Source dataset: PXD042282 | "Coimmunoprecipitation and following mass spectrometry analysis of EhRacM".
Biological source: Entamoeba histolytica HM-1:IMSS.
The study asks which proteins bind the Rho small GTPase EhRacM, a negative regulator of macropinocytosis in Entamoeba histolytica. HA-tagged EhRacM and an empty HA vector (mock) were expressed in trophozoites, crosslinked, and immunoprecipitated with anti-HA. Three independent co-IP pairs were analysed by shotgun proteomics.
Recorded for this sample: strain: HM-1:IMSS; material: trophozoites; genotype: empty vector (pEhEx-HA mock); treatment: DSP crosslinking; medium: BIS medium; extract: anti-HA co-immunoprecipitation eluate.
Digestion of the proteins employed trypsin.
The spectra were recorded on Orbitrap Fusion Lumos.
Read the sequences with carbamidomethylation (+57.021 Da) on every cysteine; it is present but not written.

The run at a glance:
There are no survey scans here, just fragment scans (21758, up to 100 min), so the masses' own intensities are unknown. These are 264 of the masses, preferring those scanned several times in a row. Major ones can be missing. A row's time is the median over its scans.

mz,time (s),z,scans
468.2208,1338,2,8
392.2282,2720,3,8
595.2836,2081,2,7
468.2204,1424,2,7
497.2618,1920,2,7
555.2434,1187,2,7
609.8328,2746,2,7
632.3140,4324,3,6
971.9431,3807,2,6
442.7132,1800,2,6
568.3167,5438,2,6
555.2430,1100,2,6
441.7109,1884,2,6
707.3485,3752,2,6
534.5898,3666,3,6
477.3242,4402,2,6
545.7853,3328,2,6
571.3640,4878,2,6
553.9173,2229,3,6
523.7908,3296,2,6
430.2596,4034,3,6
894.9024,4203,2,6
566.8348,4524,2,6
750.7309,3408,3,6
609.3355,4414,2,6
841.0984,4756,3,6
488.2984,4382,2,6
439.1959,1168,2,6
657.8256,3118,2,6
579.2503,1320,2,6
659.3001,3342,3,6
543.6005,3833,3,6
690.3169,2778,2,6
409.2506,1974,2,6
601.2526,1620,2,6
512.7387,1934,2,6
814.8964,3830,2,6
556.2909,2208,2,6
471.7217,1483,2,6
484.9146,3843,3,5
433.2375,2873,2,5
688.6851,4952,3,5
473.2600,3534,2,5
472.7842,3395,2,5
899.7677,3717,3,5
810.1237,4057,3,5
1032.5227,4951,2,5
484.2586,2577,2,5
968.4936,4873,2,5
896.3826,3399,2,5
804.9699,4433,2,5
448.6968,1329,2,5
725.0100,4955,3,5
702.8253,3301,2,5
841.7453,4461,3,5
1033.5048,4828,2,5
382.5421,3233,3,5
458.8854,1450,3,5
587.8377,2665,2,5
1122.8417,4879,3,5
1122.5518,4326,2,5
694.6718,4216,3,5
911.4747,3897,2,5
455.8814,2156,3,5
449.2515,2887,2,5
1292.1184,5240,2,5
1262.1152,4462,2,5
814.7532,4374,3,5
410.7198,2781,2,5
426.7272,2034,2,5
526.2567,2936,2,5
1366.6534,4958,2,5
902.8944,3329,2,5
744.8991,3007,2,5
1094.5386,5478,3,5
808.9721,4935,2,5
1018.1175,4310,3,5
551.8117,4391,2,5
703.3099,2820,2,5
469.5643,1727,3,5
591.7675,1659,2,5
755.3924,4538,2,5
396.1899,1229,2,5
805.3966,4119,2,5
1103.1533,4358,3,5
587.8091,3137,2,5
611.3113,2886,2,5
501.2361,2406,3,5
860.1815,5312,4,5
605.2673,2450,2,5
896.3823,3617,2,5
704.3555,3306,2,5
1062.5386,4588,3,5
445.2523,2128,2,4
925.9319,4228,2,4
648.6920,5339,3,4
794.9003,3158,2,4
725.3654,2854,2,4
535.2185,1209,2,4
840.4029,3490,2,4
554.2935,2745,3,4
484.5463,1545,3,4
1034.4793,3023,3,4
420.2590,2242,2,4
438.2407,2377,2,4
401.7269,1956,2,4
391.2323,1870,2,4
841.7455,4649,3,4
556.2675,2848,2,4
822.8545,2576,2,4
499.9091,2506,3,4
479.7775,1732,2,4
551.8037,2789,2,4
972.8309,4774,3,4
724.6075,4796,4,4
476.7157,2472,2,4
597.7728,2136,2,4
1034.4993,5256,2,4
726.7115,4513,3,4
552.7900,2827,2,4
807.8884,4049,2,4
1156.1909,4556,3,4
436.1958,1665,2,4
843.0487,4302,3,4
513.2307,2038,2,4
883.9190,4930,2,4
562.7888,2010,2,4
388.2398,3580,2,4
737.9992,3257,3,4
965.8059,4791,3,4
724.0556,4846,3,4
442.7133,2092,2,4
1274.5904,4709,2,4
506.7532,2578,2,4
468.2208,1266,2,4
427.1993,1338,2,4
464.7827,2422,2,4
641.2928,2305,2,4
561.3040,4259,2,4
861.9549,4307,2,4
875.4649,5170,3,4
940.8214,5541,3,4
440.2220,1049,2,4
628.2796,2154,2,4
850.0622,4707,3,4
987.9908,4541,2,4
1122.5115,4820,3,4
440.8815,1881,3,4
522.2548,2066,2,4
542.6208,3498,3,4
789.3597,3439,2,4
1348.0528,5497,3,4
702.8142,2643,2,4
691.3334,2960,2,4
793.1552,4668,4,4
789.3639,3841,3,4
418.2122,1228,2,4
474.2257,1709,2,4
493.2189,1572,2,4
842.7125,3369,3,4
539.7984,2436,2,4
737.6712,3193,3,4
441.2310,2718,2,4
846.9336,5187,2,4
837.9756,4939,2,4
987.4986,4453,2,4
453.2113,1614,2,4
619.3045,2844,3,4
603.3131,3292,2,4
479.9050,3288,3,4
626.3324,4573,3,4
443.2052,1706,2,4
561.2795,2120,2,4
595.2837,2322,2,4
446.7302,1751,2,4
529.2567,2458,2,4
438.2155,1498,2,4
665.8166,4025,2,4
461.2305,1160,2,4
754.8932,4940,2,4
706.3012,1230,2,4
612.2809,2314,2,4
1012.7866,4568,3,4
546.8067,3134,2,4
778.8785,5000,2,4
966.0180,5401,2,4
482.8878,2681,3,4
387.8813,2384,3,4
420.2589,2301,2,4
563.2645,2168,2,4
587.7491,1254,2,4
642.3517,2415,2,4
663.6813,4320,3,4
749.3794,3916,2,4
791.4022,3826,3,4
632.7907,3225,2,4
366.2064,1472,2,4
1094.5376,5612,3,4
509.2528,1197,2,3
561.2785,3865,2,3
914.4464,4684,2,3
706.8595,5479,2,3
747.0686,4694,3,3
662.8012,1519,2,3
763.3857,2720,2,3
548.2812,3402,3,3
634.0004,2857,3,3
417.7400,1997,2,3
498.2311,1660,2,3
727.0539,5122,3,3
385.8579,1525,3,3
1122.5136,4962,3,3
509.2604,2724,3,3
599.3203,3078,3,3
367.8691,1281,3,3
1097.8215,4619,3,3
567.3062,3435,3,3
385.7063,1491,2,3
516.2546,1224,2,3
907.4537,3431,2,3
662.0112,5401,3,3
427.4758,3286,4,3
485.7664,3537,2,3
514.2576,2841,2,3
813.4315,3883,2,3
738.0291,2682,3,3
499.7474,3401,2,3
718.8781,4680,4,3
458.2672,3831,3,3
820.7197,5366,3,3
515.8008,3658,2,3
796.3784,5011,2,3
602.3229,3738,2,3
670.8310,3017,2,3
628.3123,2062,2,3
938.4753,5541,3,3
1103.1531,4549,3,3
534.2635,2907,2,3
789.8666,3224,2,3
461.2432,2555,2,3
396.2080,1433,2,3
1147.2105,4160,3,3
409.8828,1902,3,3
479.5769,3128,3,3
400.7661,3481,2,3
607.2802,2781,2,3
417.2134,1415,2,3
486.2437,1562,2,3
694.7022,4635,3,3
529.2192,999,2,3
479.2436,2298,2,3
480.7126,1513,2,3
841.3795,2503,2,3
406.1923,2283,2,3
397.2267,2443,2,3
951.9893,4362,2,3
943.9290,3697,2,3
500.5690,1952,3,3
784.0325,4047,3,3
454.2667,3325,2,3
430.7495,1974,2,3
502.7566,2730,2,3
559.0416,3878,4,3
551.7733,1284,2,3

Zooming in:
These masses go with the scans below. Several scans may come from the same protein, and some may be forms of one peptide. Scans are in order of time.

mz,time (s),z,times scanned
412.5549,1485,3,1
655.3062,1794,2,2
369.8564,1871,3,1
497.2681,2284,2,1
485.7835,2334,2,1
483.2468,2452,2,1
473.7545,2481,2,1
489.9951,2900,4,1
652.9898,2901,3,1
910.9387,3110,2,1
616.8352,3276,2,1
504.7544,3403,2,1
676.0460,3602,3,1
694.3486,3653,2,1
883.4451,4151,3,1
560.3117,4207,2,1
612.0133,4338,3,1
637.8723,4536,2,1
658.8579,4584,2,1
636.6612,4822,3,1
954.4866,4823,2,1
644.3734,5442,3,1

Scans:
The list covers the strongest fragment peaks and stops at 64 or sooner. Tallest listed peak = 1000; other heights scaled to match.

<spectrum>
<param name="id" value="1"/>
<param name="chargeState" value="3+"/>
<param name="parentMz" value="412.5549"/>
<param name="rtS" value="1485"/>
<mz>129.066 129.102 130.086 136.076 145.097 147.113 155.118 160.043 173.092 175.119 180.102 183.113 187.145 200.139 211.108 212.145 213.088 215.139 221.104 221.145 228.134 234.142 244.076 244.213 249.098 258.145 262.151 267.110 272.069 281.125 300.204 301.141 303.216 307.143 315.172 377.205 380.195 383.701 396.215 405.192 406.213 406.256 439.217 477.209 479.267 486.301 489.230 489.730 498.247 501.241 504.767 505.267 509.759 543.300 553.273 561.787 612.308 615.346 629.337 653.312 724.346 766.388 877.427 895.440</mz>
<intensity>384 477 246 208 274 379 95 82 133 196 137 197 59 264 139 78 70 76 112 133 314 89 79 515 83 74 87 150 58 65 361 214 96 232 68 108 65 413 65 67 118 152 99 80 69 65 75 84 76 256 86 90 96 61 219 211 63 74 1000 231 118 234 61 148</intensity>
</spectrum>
ID: LNIEHPNDRK [very strong, 99%]
Marked peaks: {"629.34": "y5", "129.10": "y1-H2O", "383.70": "y6^2", "147.11": "y1", "228.13": "b2", "200.14": "a2", "130.09": "y1-NH3", "553.27": "y9-NH3^2", "561.79": "y9^2", "895.44": "y7", "211.11": "b2-NH3", "439.22": "y7-H2O^2", "303.22": "y2", "505.27": "y8^2 isotope", "504.77": "y8^2", "315.17": "y5^2", "380.20": "int(IEH)", "612.31": "y5-NH3", "877.43": "y7-H2O"}

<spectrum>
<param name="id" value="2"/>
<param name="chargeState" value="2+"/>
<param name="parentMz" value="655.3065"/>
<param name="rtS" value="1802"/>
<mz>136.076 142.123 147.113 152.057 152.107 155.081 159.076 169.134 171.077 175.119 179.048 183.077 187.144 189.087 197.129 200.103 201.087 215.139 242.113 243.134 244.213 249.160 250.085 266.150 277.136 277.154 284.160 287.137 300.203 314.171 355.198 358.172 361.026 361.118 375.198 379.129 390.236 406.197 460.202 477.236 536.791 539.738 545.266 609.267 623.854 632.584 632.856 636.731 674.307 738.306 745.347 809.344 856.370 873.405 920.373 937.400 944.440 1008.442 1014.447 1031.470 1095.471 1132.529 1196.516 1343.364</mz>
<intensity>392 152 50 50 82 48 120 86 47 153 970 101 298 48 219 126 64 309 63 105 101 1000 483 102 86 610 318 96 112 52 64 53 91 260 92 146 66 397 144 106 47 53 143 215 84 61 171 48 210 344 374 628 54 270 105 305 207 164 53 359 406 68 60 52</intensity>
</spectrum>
ID: LTSAQAESM(ox)AER [very strong, 99%]
Marked peaks: {"809.34": "y7", "1095.47": "y10", "745.35": "y7-CH4SO", "1031.47": "y10-CH4SO", "738.31": "y6", "284.16": "b3-H2O", "215.14": "b2", "937.40": "y8", "187.14": "a2", "873.41": "y8-CH4SO", "197.13": "b2-H2O", "609.27": "y5", "674.31": "y6-CH4SO", "944.44": "y9-CH4SO", "1008.44": "y9", "175.12": "y1", "460.20": "y8-H2O^2", "545.27": "y5-CH4SO", "920.37": "y8-NH3", "287.14": "y2-NH3", "375.20": "y3", "1132.53": "y11-CH4SO", "355.20": "b4-H2O", "1196.52": "y11", "358.17": "y3-NH3"}

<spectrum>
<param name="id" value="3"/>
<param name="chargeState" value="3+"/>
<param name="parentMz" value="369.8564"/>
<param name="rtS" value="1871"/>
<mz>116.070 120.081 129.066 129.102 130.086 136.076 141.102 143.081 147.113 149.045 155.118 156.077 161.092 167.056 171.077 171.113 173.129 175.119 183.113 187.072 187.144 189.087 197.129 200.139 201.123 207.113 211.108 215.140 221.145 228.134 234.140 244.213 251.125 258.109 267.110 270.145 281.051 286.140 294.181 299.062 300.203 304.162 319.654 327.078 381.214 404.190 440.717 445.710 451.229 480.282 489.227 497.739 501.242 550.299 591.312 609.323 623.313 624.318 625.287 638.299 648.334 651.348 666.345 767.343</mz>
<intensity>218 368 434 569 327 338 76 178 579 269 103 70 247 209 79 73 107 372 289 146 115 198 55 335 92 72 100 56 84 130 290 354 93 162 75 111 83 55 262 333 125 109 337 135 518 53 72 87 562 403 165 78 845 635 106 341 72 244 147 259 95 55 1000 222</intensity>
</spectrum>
Compared with scan 1, the neutral mass is about 128.10 Da lighter. Recurring here: that scan's b2. Shifted by that mass, divided by the ion's charge: scan 1's y2 to 175.12 (y1 here), y5 to 501.24 (y4 here), y5^2 to 251.13 (y4^2 here), y6^2 to 319.65 (y5^2 here), y7 to 767.34 (y6 here).
ID: LNIEHPNDR [very strong, 99%]
Marked peaks: {"501.24": "y4", "175.12": "y1", "319.65": "y5^2", "200.14": "a2", "638.30": "y5", "767.34": "y6", "489.23": "y8-NH3^2", "228.13": "b2", "304.16": "b5^2", "211.11": "b2-NH3", "251.13": "y4^2", "497.74": "y8^2", "440.72": "y7^2", "404.19": "y3"}
Likely interfering peptide: AGEVSFK, charge 2, m/z 369.20; its peaks: b2 129.07, y1 147.11, b3 258.11, y2 294.18, y3 381.21, y4 480.28, y5 609.32, y6 666.35

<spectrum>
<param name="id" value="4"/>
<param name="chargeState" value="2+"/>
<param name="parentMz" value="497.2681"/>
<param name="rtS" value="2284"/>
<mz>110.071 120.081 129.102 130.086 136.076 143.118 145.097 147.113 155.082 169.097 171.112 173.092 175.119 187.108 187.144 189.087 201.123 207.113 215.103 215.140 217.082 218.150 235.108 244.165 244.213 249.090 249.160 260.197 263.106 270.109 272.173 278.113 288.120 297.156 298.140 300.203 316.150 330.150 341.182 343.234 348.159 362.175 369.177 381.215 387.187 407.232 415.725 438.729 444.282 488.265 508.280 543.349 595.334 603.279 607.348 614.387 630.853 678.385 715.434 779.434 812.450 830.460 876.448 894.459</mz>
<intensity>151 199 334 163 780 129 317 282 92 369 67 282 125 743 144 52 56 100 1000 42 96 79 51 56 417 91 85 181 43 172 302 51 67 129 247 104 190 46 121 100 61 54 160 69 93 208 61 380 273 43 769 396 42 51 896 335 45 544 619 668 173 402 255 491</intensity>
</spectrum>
ID: VDTAVTM(ox)LK [very strong, 99%]
Marked peaks: {"215.10": "b2", "607.35": "y5", "508.28": "y4", "187.11": "a2", "779.43": "y7", "715.43": "y7-CH4SO", "678.39": "y6", "894.46": "y8", "830.46": "y8-CH4SO", "543.35": "y5-CH4SO", "438.73": "y8-H2O^2", "614.39": "y6-CH4SO", "129.10": "y1-H2O", "145.10": "int(TA-CO)", "147.11": "y1", "173.09": "int(TA)", "444.28": "y4-CH4SO", "876.45": "y8-H2O", "298.14": "b3-H2O", "407.23": "y3", "316.15": "b3", "260.20": "y2", "270.11": "int(DTA-H2O)", "130.09": "y1-NH3", "369.18": "b4-H2O", "143.12": "int(AV-CO)", "343.23": "y3-CH4SO", "217.08": "int(DT)", "387.19": "b4", "155.08": "int(TA-H2O)", "249.09": "int(TM(ox))", "381.22": "y7-H2O^2", "288.12": "int(DTA)", "171.11": "int(AV)", "348.16": "int(VTM(ox))", "201.12": "int(VT)", "362.18": "int(TM(ox)L)", "189.09": "int(DT-CO)", "330.15": "int(VTM(ox)-H2O)", "488.27": "precursor-H2O^2"}

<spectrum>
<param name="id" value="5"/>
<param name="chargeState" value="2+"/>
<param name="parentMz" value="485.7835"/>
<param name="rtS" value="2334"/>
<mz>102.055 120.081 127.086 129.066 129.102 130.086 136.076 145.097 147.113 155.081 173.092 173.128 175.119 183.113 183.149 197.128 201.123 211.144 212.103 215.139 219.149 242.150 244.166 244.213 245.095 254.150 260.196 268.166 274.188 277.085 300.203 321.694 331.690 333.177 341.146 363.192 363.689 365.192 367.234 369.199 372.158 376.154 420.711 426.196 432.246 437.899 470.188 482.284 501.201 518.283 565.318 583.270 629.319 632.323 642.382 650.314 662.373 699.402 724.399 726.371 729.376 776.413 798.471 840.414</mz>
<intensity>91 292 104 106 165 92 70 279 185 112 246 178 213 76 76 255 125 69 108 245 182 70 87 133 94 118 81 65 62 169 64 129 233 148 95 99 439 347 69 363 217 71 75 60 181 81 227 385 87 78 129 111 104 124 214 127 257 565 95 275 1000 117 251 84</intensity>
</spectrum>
ID: ATVGPIVADK [very strong, 99%]
Marked peaks: {"699.40": "y7", "145.10": "a2", "798.47": "y8", "173.09": "b2", "642.38": "y6", "147.11": "y1", "432.25": "y4", "129.10": "y1-H2O", "333.18": "y3", "321.69": "y6^2", "254.15": "b3-H2O", "155.08": "b2-H2O", "130.09": "y1-NH3", "244.17": "a3", "367.23": "int(VGPI)", "268.17": "int(GPI)"}
Likely interfering peptide: GAIPNEELK, charge 2, m/z 485.76; its peaks: b2 129.07, b3 242.15, y2 260.20, y4 518.28, y5 632.32, y6 729.38

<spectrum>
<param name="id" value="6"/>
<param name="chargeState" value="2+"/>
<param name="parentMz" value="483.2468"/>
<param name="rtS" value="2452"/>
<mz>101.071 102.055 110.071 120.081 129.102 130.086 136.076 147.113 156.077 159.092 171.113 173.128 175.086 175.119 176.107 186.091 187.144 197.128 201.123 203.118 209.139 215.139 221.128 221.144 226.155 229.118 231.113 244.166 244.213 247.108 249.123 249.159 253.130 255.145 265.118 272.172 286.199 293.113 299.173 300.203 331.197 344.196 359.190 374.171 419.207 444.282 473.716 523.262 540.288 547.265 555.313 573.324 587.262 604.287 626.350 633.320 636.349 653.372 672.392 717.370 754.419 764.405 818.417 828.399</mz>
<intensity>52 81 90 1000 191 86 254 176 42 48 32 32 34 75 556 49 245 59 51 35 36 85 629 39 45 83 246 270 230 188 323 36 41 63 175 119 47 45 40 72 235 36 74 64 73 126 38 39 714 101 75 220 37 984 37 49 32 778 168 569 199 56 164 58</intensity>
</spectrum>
ID: FTIGQM(ox)PR [very strong, 99%]
Marked peaks: {"120.08": "imm. F", "604.29": "y5", "653.37": "y6-CH4SO", "540.29": "y5-CH4SO", "221.13": "a2", "717.37": "y6", "249.12": "b2", "231.11": "b2-H2O", "187.14": "int(TI-CO)", "754.42": "y7-CH4SO", "818.42": "y7", "272.17": "y2", "547.27": "y4", "215.14": "int(TI)", "175.12": "y1", "359.19": "y6^2", "419.21": "y3", "255.15": "y2-NH3", "197.13": "int(TI-H2O)", "101.07": "imm. Q", "299.17": "int(IGQ)", "587.26": "y5-NH3", "344.20": "b3-H2O", "171.11": "int(IG)"}

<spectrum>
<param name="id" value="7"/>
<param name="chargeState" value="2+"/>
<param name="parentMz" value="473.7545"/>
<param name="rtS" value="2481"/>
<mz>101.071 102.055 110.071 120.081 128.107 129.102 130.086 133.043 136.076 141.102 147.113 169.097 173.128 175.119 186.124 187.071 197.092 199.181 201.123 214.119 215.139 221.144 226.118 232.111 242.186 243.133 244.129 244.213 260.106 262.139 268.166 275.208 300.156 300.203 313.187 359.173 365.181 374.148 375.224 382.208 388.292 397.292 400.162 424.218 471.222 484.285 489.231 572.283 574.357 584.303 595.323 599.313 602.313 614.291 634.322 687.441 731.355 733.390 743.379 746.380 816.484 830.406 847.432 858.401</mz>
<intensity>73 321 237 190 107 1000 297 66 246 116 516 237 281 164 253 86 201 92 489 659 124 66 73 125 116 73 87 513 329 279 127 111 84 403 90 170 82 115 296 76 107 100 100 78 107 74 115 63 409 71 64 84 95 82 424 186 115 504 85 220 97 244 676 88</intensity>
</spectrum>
ID: VNVCVIDK [very strong, 99%]
Marked peaks: {"129.10": "y1-H2O", "847.43": "y7", "214.12": "b2", "147.11": "y1", "733.39": "y6", "634.32": "y5", "130.09": "y1-NH3", "375.22": "y3", "262.14": "y2", "186.12": "a2", "830.41": "y7-NH3", "197.09": "b2-NH3", "359.17": "int(VCV)", "374.15": "int(NVC)", "313.19": "b3", "244.13": "y2-H2O", "424.22": "y7^2", "133.04": "imm. C(cam)", "572.28": "b5"}

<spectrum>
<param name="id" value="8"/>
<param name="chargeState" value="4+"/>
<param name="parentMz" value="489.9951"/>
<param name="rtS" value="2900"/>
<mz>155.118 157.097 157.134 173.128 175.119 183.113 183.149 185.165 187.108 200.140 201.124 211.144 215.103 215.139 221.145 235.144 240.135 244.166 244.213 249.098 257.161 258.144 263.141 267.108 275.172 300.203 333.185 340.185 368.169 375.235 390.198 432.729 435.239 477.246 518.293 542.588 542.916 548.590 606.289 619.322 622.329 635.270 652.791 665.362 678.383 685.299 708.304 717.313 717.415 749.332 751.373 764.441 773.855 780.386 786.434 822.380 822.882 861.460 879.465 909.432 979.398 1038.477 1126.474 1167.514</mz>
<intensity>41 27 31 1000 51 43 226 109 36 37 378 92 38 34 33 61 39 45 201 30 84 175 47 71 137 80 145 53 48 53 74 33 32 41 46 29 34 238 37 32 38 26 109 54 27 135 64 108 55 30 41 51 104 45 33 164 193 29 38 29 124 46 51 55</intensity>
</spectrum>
ID: TVIPIEHEEEDFKDQK [very strong, 99%]
Marked peaks: {"173.13": "a2", "201.12": "b2", "548.59": "y13^3", "183.15": "int(IP-CO)", "822.88": "y13^2 isotope", "258.14": "y2-NH3", "822.38": "y13^2", "333.19": "y5^2", "275.17": "y2", "652.79": "y10^2", "717.31": "y11^2", "773.86": "y12^2", "211.14": "int(IP)", "257.16": "y2-H2O", "390.20": "y3", "267.11": "int(EH)", "708.30": "y11-H2O^2", "1167.51": "y9", "665.36": "y5", "340.19": "int(PIE)", "1038.48": "y8", "518.29": "y4", "780.39": "y6", "183.11": "b2-H2O", "477.25": "int(PIEH)", "606.29": "int(PIEHE)", "249.10": "int(EH-H2O)", "909.43": "y7"}

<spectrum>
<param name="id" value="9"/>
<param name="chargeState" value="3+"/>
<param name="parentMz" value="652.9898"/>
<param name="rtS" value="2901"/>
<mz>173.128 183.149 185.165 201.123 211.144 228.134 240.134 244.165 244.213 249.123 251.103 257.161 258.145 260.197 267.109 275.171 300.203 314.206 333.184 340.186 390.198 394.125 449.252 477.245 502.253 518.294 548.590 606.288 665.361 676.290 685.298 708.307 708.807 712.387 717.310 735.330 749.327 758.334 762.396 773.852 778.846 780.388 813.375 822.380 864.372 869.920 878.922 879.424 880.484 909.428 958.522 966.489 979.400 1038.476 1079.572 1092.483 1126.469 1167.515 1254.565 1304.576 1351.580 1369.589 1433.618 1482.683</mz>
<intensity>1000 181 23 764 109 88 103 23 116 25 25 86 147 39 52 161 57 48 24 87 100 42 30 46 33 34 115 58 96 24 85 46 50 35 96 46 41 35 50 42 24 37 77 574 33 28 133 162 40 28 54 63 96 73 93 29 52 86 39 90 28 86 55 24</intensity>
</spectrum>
The same neutral mass as scan 8, at another charge and at about the same time. Shared peaks include scan 8's y6, y7, y8, y9, y11^2, y12^2, y13^2 and y13^3.
ID: TVIPIEHEEEDFKDQK [very strong, 99%]
Marked peaks: {"173.13": "a2", "201.12": "b2", "822.38": "y13^2", "183.15": "int(IP-CO)", "879.42": "y14^2 isotope", "275.17": "y2", "258.15": "y2-NH3", "878.92": "y14^2", "548.59": "y13^3", "211.14": "int(IP)", "390.20": "y3", "717.31": "y11^2", "665.36": "y5", "1304.58": "y10", "340.19": "int(PIE)", "257.16": "y2-H2O", "1167.52": "y9", "813.38": "y13-H2O^2", "1038.48": "y8", "606.29": "int(PIEHE)", "1433.62": "y11", "267.11": "int(EH)", "708.81": "y11-H2O^2 isotope", "314.21": "b3", "477.25": "int(PIEH)", "708.31": "y11-H2O^2", "735.33": "int(PIEHEE)", "773.85": "y12^2", "780.39": "y6", "518.29": "y4", "869.92": "y14-H2O^2", "909.43": "y7", "333.18": "y5^2"}

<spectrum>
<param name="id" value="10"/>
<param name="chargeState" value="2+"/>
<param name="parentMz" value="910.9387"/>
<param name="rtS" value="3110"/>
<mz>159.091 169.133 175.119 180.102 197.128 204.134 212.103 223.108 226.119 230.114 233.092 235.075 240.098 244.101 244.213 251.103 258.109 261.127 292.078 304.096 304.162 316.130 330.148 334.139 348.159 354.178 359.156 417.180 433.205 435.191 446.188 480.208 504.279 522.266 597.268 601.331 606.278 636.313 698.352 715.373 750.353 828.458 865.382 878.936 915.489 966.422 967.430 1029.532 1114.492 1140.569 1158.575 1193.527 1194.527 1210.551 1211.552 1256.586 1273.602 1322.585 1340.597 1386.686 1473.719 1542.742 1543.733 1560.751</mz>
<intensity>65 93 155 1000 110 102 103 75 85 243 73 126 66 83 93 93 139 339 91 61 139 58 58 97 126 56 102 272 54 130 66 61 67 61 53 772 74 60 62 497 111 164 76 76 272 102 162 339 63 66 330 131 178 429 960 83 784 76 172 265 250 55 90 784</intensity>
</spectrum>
ID: IM(ox)SSIDENSINPSIER [very strong, 99%]
Marked peaks: {"1560.75": "y14", "1273.60": "y11", "601.33": "y5", "715.37": "y6", "261.13": "b2", "1029.53": "y9", "1158.58": "y10", "915.49": "y8", "417.18": "b4-H2O", "1386.69": "y12", "1473.72": "y13", "828.46": "y7", "175.12": "y1", "304.16": "y2", "435.19": "b4", "235.08": "int(M(ox)S)", "348.16": "b3", "197.13": "b2-CH4SO", "212.10": "int(NP)", "1543.73": "y14-NH3", "1256.59": "y11-NH3", "878.94": "precursor-CH4SO^2", "504.28": "y4", "1140.57": "y10-H2O", "698.35": "y6-NH3", "330.15": "b3-H2O", "1542.74": "y14-H2O"}
Likely interfering peptide: YSTQEPFTDNNGNGFK, charge 2, m/z 909.90; its peaks: b2 251.10, b4 480.21, y5 522.27, y6 636.31, y7 750.35, y8 865.38, y9 966.42, y11 1210.55

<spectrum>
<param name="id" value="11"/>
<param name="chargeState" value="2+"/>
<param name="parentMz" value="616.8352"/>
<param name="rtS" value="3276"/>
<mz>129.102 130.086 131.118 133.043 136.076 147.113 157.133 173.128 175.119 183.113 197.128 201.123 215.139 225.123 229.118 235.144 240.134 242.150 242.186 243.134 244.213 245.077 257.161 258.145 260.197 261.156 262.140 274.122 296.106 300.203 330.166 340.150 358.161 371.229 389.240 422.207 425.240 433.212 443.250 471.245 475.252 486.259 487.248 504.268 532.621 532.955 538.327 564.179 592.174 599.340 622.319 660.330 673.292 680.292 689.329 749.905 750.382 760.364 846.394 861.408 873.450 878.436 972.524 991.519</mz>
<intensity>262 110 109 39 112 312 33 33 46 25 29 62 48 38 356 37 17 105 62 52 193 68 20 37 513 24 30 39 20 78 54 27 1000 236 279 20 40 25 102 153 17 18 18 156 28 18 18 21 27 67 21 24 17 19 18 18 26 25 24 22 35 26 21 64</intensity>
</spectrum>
ID: IQIQQFDVNK [strong, 90%]
Marked peaks: {"147.11": "y1", "129.10": "y1-H2O", "130.09": "y1-NH3", "242.15": "b2", "991.52": "y8", "225.12": "b2-NH3", "873.45": "b7", "750.38": "y6", "878.44": "y7", "261.16": "y2", "861.41": "y7-NH3", "622.32": "y5", "972.52": "b8", "475.25": "y4"}

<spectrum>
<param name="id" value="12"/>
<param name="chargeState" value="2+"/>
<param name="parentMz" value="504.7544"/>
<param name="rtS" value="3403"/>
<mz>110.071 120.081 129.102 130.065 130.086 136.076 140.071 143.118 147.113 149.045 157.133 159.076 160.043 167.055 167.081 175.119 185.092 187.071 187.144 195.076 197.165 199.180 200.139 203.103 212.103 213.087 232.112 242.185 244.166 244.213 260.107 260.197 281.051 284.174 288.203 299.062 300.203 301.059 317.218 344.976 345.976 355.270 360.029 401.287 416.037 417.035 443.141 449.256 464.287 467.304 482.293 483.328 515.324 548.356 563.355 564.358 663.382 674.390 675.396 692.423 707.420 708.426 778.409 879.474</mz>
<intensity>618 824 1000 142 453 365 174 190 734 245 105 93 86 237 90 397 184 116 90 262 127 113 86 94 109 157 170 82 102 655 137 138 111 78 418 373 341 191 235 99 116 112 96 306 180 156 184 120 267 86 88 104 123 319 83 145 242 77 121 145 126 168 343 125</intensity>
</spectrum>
ID: ETDDFILR [very strong, 99%]
Marked peaks: {"120.08": "imm. F", "288.20": "y2", "175.12": "y1", "778.41": "y6", "548.36": "y4", "401.29": "y3", "663.38": "y5", "443.14": "b4-H2O", "213.09": "b2-H2O", "203.10": "a2"}

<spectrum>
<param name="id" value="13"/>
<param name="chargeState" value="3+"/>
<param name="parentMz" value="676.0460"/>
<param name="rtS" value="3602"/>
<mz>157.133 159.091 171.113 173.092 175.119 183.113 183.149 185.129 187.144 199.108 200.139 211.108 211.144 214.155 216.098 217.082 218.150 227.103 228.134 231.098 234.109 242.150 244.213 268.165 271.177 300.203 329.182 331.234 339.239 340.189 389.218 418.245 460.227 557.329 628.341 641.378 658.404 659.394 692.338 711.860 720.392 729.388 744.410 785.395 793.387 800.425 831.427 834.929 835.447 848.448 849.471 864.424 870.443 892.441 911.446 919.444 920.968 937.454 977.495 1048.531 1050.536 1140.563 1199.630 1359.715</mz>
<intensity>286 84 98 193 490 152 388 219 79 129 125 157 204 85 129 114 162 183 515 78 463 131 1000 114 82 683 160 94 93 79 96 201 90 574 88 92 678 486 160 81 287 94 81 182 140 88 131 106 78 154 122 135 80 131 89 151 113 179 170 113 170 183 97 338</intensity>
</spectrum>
ID: LNTPIKPTLAEQYPEIAK [very strong, 99%]
Marked peaks: {"557.33": "y5", "228.13": "b2", "1359.72": "y12", "720.39": "y6", "977.50": "y8", "218.15": "y2", "329.18": "b3", "211.11": "b2-NH3", "848.45": "y7", "831.43": "y7-NH3", "200.14": "a2", "849.47": "y15^2", "1048.53": "y9", "331.23": "y3", "339.24": "int(PIK)", "744.41": "y13^2", "340.19": "int(PEI)"}
Likely interfering peptide: LM(ox)NHPGVATILATGGNAM(ox)VK, charge 3, m/z 676.35; its peaks: y7 692.34, y8 793.39, y9 864.42, b9 937.45, b10 1050.54

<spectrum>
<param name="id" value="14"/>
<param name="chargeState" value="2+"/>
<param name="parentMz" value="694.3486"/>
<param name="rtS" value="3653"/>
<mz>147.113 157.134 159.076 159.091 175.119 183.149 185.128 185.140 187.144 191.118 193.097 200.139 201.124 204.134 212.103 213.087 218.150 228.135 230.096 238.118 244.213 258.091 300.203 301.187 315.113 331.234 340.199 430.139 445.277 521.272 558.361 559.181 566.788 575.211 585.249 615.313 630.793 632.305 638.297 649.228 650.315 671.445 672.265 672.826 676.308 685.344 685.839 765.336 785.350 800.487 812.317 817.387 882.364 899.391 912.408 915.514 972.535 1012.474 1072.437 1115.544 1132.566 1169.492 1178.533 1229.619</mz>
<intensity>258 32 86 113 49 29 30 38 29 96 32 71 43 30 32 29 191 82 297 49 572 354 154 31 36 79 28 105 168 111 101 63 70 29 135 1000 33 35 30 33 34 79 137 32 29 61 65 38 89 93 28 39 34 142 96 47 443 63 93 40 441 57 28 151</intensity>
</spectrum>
ID: GTPCGDELINLAK [very strong, 99%]
Marked peaks: {"615.31": "y11^2", "972.54": "y9", "1132.57": "y10", "258.09": "int(PC)", "230.10": "int(PC-CO)", "147.11": "y1", "218.15": "y2", "445.28": "y4", "1229.62": "y11", "672.27": "int(PCGDEL)", "430.14": "int(PCGD)", "558.36": "y5", "800.49": "y7", "159.08": "b2", "228.14": "a3", "671.45": "y6", "331.23": "y3", "200.14": "y2-H2O", "566.79": "y10^2", "685.84": "precursor-NH3^2", "559.18": "int(PCGDE)", "685.34": "precursor-H2O^2", "238.12": "b3-H2O", "915.51": "y8", "201.12": "y2-NH3", "1115.54": "y10-NH3", "315.11": "int(PCG)", "157.13": "int(LA-CO)", "185.13": "int(LA)", "812.32": "b8-H2O"}

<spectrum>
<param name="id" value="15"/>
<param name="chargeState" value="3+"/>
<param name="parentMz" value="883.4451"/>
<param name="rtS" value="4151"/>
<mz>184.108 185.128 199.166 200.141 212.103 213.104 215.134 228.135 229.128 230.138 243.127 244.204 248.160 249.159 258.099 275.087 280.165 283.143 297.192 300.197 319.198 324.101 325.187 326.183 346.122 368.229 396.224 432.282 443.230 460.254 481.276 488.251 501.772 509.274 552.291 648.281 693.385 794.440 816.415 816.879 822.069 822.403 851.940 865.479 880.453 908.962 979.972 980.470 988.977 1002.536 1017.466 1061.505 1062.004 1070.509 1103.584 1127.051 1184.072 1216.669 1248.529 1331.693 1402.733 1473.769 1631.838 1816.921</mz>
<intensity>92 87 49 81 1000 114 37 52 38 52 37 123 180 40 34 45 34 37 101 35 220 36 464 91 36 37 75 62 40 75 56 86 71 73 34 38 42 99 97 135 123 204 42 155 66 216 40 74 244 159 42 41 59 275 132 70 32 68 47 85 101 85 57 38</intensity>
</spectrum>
ID: LAPNIYCGGAGTAADLTHATNFIATK [very strong, 99%]
Marked peaks: {"212.10": "int(PN)", "325.19": "int(PNI)", "1070.51": "y21^2", "988.98": "y20^2", "319.20": "y3", "908.96": "y19^2", "822.40": "y24^3 isotope", "248.16": "y2", "1002.54": "y9", "865.48": "y8", "1103.58": "y10", "822.07": "y24^3", "213.10": "int(PN) isotope", "1402.73": "y13", "794.44": "y7", "816.42": "y16^2", "184.11": "int(PN-CO)", "185.13": "b2", "488.25": "int(PNIY)", "1331.69": "y12", "1473.77": "y14", "396.22": "b4", "980.47": "y20-NH3^2", "501.77": "y9^2", "1127.05": "y22^2", "1216.67": "y11", "880.45": "y18^2", "432.28": "y4", "1062.00": "y21-NH3^2", "1631.84": "y16", "228.14": "int(NI)", "851.94": "y17^2", "1061.51": "y21-H2O^2", "979.97": "y20-H2O^2", "1816.92": "y19", "648.28": "int(PNIYC)", "368.23": "a4", "324.10": "int(YC)", "552.29": "y10^2", "1184.07": "y23^2"}

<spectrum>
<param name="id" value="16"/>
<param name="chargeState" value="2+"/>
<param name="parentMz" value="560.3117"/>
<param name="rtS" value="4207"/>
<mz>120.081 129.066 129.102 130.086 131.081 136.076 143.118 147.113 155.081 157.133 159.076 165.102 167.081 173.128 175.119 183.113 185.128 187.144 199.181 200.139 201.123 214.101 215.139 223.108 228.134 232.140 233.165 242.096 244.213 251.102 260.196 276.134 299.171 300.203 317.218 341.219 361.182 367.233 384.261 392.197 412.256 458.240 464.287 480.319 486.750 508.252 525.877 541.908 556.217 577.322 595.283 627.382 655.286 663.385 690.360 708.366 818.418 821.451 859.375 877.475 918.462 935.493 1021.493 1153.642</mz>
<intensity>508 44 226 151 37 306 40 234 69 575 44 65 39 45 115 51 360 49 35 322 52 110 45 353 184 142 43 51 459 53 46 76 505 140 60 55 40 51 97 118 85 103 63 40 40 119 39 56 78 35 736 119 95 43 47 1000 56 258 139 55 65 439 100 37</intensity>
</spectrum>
ID: ALNILSFEGR [very strong, 99%]
Marked peaks: {"708.37": "y6", "595.28": "y5", "157.13": "a2", "120.08": "imm. F", "299.17": "b3", "935.49": "y8", "185.13": "b2", "200.14": "int(LN-CO)", "821.45": "y7", "228.13": "int(LN)", "232.14": "y2", "508.25": "y4", "175.12": "y1", "384.26": "a4", "412.26": "b4", "918.46": "y8-NH3", "341.22": "int(LNI)", "201.12": "int(LS)", "183.11": "int(LS-H2O)", "690.36": "y6-H2O", "173.13": "int(LS-CO)", "361.18": "y3"}

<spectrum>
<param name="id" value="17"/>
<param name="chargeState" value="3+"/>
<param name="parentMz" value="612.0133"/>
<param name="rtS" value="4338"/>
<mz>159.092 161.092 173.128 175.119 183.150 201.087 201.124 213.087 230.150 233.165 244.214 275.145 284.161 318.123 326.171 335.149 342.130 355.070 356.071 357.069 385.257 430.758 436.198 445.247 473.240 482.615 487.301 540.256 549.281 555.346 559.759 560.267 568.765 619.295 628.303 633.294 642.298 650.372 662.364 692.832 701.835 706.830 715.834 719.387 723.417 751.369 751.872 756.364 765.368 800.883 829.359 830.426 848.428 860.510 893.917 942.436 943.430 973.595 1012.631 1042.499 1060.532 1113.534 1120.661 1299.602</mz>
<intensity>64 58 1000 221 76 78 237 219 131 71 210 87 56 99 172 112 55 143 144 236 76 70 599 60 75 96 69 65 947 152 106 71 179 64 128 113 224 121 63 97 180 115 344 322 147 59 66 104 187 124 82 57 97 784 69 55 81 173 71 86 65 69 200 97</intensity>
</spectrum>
ID: SITSPDIFLPIHQPIR [very strong, 99%]
Marked peaks: {"173.13": "a2", "860.51": "y7", "201.12": "b2", "175.12": "y1", "1120.66": "y9", "973.60": "y8", "326.17": "int(PDI)", "723.42": "y12^2", "650.37": "y5", "385.26": "y3", "473.24": "int(PDIF)", "430.76": "y7^2", "487.30": "y8^2", "284.16": "b3-H2O"}
Likely interfering peptide: EETKPEDIHGFFVAEGILTCR, charge 4, m/z 612.80; its peaks: y2 335.15, y3 436.20, y4 549.28, y5 662.36, y6 719.39, b7 829.36, y7 848.43, b8 942.44

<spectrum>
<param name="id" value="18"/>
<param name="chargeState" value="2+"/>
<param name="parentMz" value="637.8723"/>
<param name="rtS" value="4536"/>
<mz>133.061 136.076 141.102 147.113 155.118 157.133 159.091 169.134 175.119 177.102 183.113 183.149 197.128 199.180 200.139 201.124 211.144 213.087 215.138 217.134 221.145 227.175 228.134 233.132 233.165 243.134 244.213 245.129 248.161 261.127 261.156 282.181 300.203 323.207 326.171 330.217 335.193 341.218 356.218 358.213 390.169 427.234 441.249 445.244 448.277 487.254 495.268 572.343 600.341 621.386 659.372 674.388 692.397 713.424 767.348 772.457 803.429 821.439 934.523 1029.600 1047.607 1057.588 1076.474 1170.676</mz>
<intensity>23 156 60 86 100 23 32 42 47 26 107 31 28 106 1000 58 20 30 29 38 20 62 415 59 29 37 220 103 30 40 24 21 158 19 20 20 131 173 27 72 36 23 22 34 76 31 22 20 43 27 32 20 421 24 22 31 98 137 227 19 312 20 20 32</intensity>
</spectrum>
ID: NILLEPFISTK [very strong, 99%]
Marked peaks: {"200.14": "a2", "692.40": "y6", "228.13": "b2", "1047.61": "y9", "934.52": "y8", "341.22": "b3", "821.44": "y7", "335.19": "y3", "183.11": "int(IS-H2O)", "199.18": "int(IL-CO)", "245.13": "int(PF)", "803.43": "y7-H2O", "147.11": "y1", "448.28": "y4", "358.21": "int(PFI)", "227.18": "int(IL)", "201.12": "int(IS)", "217.13": "int(PF-CO)", "243.13": "int(LE)", "445.24": "int(PFIS)", "487.25": "int(LEPF)", "248.16": "y2", "215.14": "int(LE-CO)", "356.22": "int(LLE)", "674.39": "y6-H2O", "323.21": "b3-H2O", "1029.60": "y9-H2O"}

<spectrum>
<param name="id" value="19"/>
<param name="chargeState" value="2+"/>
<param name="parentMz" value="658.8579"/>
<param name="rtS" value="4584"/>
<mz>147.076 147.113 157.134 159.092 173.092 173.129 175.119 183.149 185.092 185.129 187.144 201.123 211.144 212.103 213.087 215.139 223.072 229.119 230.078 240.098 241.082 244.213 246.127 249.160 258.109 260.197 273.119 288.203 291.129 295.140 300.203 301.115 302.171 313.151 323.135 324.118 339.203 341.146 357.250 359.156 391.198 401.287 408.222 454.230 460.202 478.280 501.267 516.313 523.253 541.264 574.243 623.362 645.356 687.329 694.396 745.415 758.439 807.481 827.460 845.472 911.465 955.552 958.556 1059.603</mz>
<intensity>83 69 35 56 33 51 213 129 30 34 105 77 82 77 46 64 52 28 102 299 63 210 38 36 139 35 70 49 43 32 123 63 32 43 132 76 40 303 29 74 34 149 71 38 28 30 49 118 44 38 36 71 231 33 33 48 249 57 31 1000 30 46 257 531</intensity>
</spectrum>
ID: EQTLSLEDLIR [very strong, 99%]
Marked peaks: {"845.47": "y7", "1059.60": "y9", "341.15": "b3-H2O", "240.10": "b2-H2O", "958.56": "y8", "758.44": "y6", "645.36": "y5", "175.12": "y1", "401.29": "y3", "258.11": "b2", "516.31": "y4", "187.14": "int(TL-CO)", "201.12": "int(LS)", "359.16": "b3", "215.14": "int(TL)", "241.08": "b2-NH3", "173.13": "int(LS-CO)", "288.20": "y2", "541.26": "b5-H2O", "454.23": "b4-H2O", "302.17": "int(TLS)", "827.46": "y7-H2O", "229.12": "int(DL)"}

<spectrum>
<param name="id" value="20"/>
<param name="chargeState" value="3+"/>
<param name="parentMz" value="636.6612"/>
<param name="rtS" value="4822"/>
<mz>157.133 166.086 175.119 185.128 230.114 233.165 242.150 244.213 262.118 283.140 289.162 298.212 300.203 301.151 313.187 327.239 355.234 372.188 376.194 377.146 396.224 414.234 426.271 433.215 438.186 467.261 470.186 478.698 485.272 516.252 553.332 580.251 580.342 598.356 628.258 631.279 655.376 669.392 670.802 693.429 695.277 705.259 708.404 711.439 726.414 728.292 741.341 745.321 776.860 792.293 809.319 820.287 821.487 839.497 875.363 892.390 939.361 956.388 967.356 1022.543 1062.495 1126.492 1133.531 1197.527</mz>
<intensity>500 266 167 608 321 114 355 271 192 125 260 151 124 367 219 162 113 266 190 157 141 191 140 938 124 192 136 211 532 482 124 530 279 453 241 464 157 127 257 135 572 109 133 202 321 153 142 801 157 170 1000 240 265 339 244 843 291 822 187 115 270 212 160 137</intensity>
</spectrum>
ID: LATQAILAGIFNDM(ox)GSGGR [very strong, 98%]
Marked peaks: {"809.32": "y8", "433.22": "y5", "892.39": "y9-CH4SO", "956.39": "y9", "745.32": "y8-CH4SO", "185.13": "b2", "695.28": "y7", "485.27": "b5", "580.25": "y6", "157.13": "a2", "516.25": "y6-CH4SO", "631.28": "y7-CH4SO", "598.36": "b6", "301.15": "int(ATQ)", "242.15": "int(LAG)", "839.50": "b9", "230.11": "int(TQ)", "939.36": "y9-NH3", "580.34": "b6-H2O", "1062.50": "y11-CH4SO", "372.19": "int(ATQA)", "821.49": "b9-H2O", "289.16": "y3", "313.19": "int(QAI)", "1126.49": "y11", "478.70": "y9^2", "711.44": "b7", "467.26": "b5-H2O", "262.12": "int(FN)", "414.23": "b4", "376.19": "y4", "792.29": "y8-NH3", "175.12": "y1", "1133.53": "y12-CH4SO", "377.15": "int(FND)", "298.21": "int(AIL)", "396.22": "b4-H2O", "426.27": "int(QAIL)", "1197.53": "y12", "470.19": "y9-NH3^2", "693.43": "b7-H2O", "283.14": "int(ATQ-H2O)", "355.23": "int(ILAG)"}

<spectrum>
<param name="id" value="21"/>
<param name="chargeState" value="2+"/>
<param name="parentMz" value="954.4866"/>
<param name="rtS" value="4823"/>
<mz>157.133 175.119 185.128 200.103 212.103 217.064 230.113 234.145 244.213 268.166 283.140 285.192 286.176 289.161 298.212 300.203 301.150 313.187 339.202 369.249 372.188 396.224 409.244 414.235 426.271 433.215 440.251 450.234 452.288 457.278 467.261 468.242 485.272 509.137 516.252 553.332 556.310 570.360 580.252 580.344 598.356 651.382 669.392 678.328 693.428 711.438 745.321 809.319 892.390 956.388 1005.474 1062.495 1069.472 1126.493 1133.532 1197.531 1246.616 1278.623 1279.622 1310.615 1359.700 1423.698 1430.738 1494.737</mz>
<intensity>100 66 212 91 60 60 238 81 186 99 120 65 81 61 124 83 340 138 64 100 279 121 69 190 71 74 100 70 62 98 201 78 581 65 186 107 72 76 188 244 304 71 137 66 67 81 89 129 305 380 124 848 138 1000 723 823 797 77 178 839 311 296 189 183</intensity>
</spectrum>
Same neutral mass as scan 20, in a different charge state and at about the same time. Shared peaks include scan 20's y1, y3, y5, y6, y8, y9, y11 and y12.
ID: LATQAILAGIFNDM(ox)GSGGR [very strong, 99%]
Marked peaks: {"1126.49": "y11", "1062.50": "y11-CH4SO", "1310.62": "y13", "1197.53": "y12", "1246.62": "y13-CH4SO", "1133.53": "y12-CH4SO", "485.27": "b5", "956.39": "y9", "301.15": "int(ATQ)", "1359.70": "y14-CH4SO", "892.39": "y9-CH4SO", "598.36": "b6", "1423.70": "y14", "372.19": "int(ATQA)", "580.34": "b6-H2O", "230.11": "int(TQ)", "185.13": "b2", "467.26": "b5-H2O", "414.24": "b4", "1430.74": "y15-CH4SO", "580.25": "y6", "516.25": "y6-CH4SO", "1494.74": "y15", "313.19": "int(QAI)", "1069.47": "y10", "809.32": "y8", "298.21": "int(AIL)", "1005.47": "y10-CH4SO", "396.22": "b4-H2O", "283.14": "int(ATQ-H2O)", "157.13": "a2", "369.25": "int(AILA)", "268.17": "b3-H2O", "457.28": "a5", "200.10": "int(QA)", "745.32": "y8-CH4SO", "286.18": "b3", "711.44": "b7", "468.24": "b5-NH3", "570.36": "a6", "433.22": "y5", "426.27": "int(QAIL)", "693.43": "b7-H2O", "175.12": "y1", "289.16": "y3", "212.10": "int(TQ-H2O)"}

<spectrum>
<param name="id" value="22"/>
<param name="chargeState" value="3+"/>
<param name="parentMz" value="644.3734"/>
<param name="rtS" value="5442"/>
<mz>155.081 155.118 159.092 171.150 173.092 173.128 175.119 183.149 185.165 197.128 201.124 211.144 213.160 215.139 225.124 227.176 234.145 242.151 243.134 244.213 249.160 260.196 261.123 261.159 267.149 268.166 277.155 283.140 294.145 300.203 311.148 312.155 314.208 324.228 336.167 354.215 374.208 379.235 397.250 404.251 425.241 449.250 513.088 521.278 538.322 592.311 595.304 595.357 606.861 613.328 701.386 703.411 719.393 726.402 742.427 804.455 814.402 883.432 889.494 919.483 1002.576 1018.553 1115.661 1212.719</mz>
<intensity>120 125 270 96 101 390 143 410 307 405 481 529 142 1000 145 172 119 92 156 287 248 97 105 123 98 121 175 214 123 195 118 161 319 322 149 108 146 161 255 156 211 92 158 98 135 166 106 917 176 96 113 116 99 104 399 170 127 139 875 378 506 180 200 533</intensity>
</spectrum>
ID: ELSILYPLIFFPTHLK [very strong, 99%]
Marked peaks: {"215.14": "a2", "595.36": "y5", "889.49": "y7", "1212.72": "y10", "1002.58": "y8", "742.43": "y6", "324.23": "int(PLI)", "314.21": "int(LSI)", "425.24": "b4-H2O", "1115.66": "y9", "606.86": "y10^2", "312.16": "b3-H2O", "243.13": "b2", "336.17": "int(PTH)", "374.21": "int(LYP)", "225.12": "b2-H2O", "538.32": "b5-H2O", "701.39": "b6-H2O", "719.39": "b6", "260.20": "y2", "449.25": "int(PTHL)"}

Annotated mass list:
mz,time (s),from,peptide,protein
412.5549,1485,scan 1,LNIEHPNDRK,proteasome endopeptidase complex (C4LSX4)
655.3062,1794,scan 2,LTSAQAESM(ox)AER,Uncharacterized protein (C4M6C3)
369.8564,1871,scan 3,LNIEHPNDR,proteasome endopeptidase complex (C4LSX4)
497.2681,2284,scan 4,VDTAVTM(ox)LK,proteasome endopeptidase complex (C4LSX4)
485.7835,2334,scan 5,ATVGPIVADK,proteasome endopeptidase complex (C4LSX4)
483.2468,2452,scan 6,FTIGQM(ox)PR,proteasome endopeptidase complex (C4LSX4)
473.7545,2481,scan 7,VNVCVIDK,proteasome endopeptidase complex (C4LSX4)
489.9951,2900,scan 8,TVIPIEHEEEDFKDQK,proteasome endopeptidase complex (C4LSX4)
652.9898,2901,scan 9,TVIPIEHEEEDFKDQK,proteasome endopeptidase complex (C4LSX4)
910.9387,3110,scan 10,IM(ox)SSIDENSINPSIER,Uncharacterized protein (C4M6C3)
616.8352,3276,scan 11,IQIQQFDVNK,Uncharacterized protein (C4M6C3)
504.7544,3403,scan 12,ETDDFILR,E3 ubiquitin-protein ligase listerin (C4M9T6)
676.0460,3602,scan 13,LNTPIKPTLAEQYPEIAK,Uncharacterized protein (C4M6C3)
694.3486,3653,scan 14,GTPCGDELINLAK,Uncharacterized protein (C4M6C3)
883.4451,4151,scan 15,LAPNIYCGGAGTAADLTHATNFIATK,proteasome endopeptidase complex (C4LSX4)
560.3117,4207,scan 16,ALNILSFEGR,E3 ubiquitin-protein ligase listerin (C4M9T6)
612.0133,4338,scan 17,SITSPDIFLPIHQPIR,E3 ubiquitin-protein ligase listerin (C4M9T6)
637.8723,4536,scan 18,NILLEPFISTK,E3 ubiquitin-protein ligase listerin (C4M9T6)
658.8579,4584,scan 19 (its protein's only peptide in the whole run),EQTLSLEDLIR,"U3 small nucleolar ribonucleoprotein subunit, putative (C4LW64) (rests on one peptide)"
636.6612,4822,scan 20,LATQAILAGIFNDM(ox)GSGGR,proteasome endopeptidase complex (C4LSX4)
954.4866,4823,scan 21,LATQAILAGIFNDM(ox)GSGGR,proteasome endopeptidase complex (C4LSX4)
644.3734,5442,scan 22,ELSILYPLIFFPTHLK,E3 ubiquitin-protein ligase listerin (C4M9T6)

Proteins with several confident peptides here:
- Scans 1, 3, 4, 5, 6, 7, 8, 9, 15, 20 and 21: 9 peptides of proteasome endopeptidase complex (EHI_148040, C4LSX4). These scans cover residues 47-56, 64-89, 95-111, 181-207, 214-223 and 242-257 of its 262 residues.
- Scans 2, 10, 11, 13 and 14: 5 peptides of Uncharacterized protein (EHI_099350, C4M6C3). These scans cover residues 55-82, 103-115, 121-130 and 173-190 of its 219 residues.
- Scans 12, 16, 17, 18 and 22: 5 peptides of E3 ubiquitin-protein ligase listerin (EHI_190430, C4M9T6). These scans cover residues 37-47, 123-132, 634-649, 883-898 and 1255-1262 of its 1407 residues.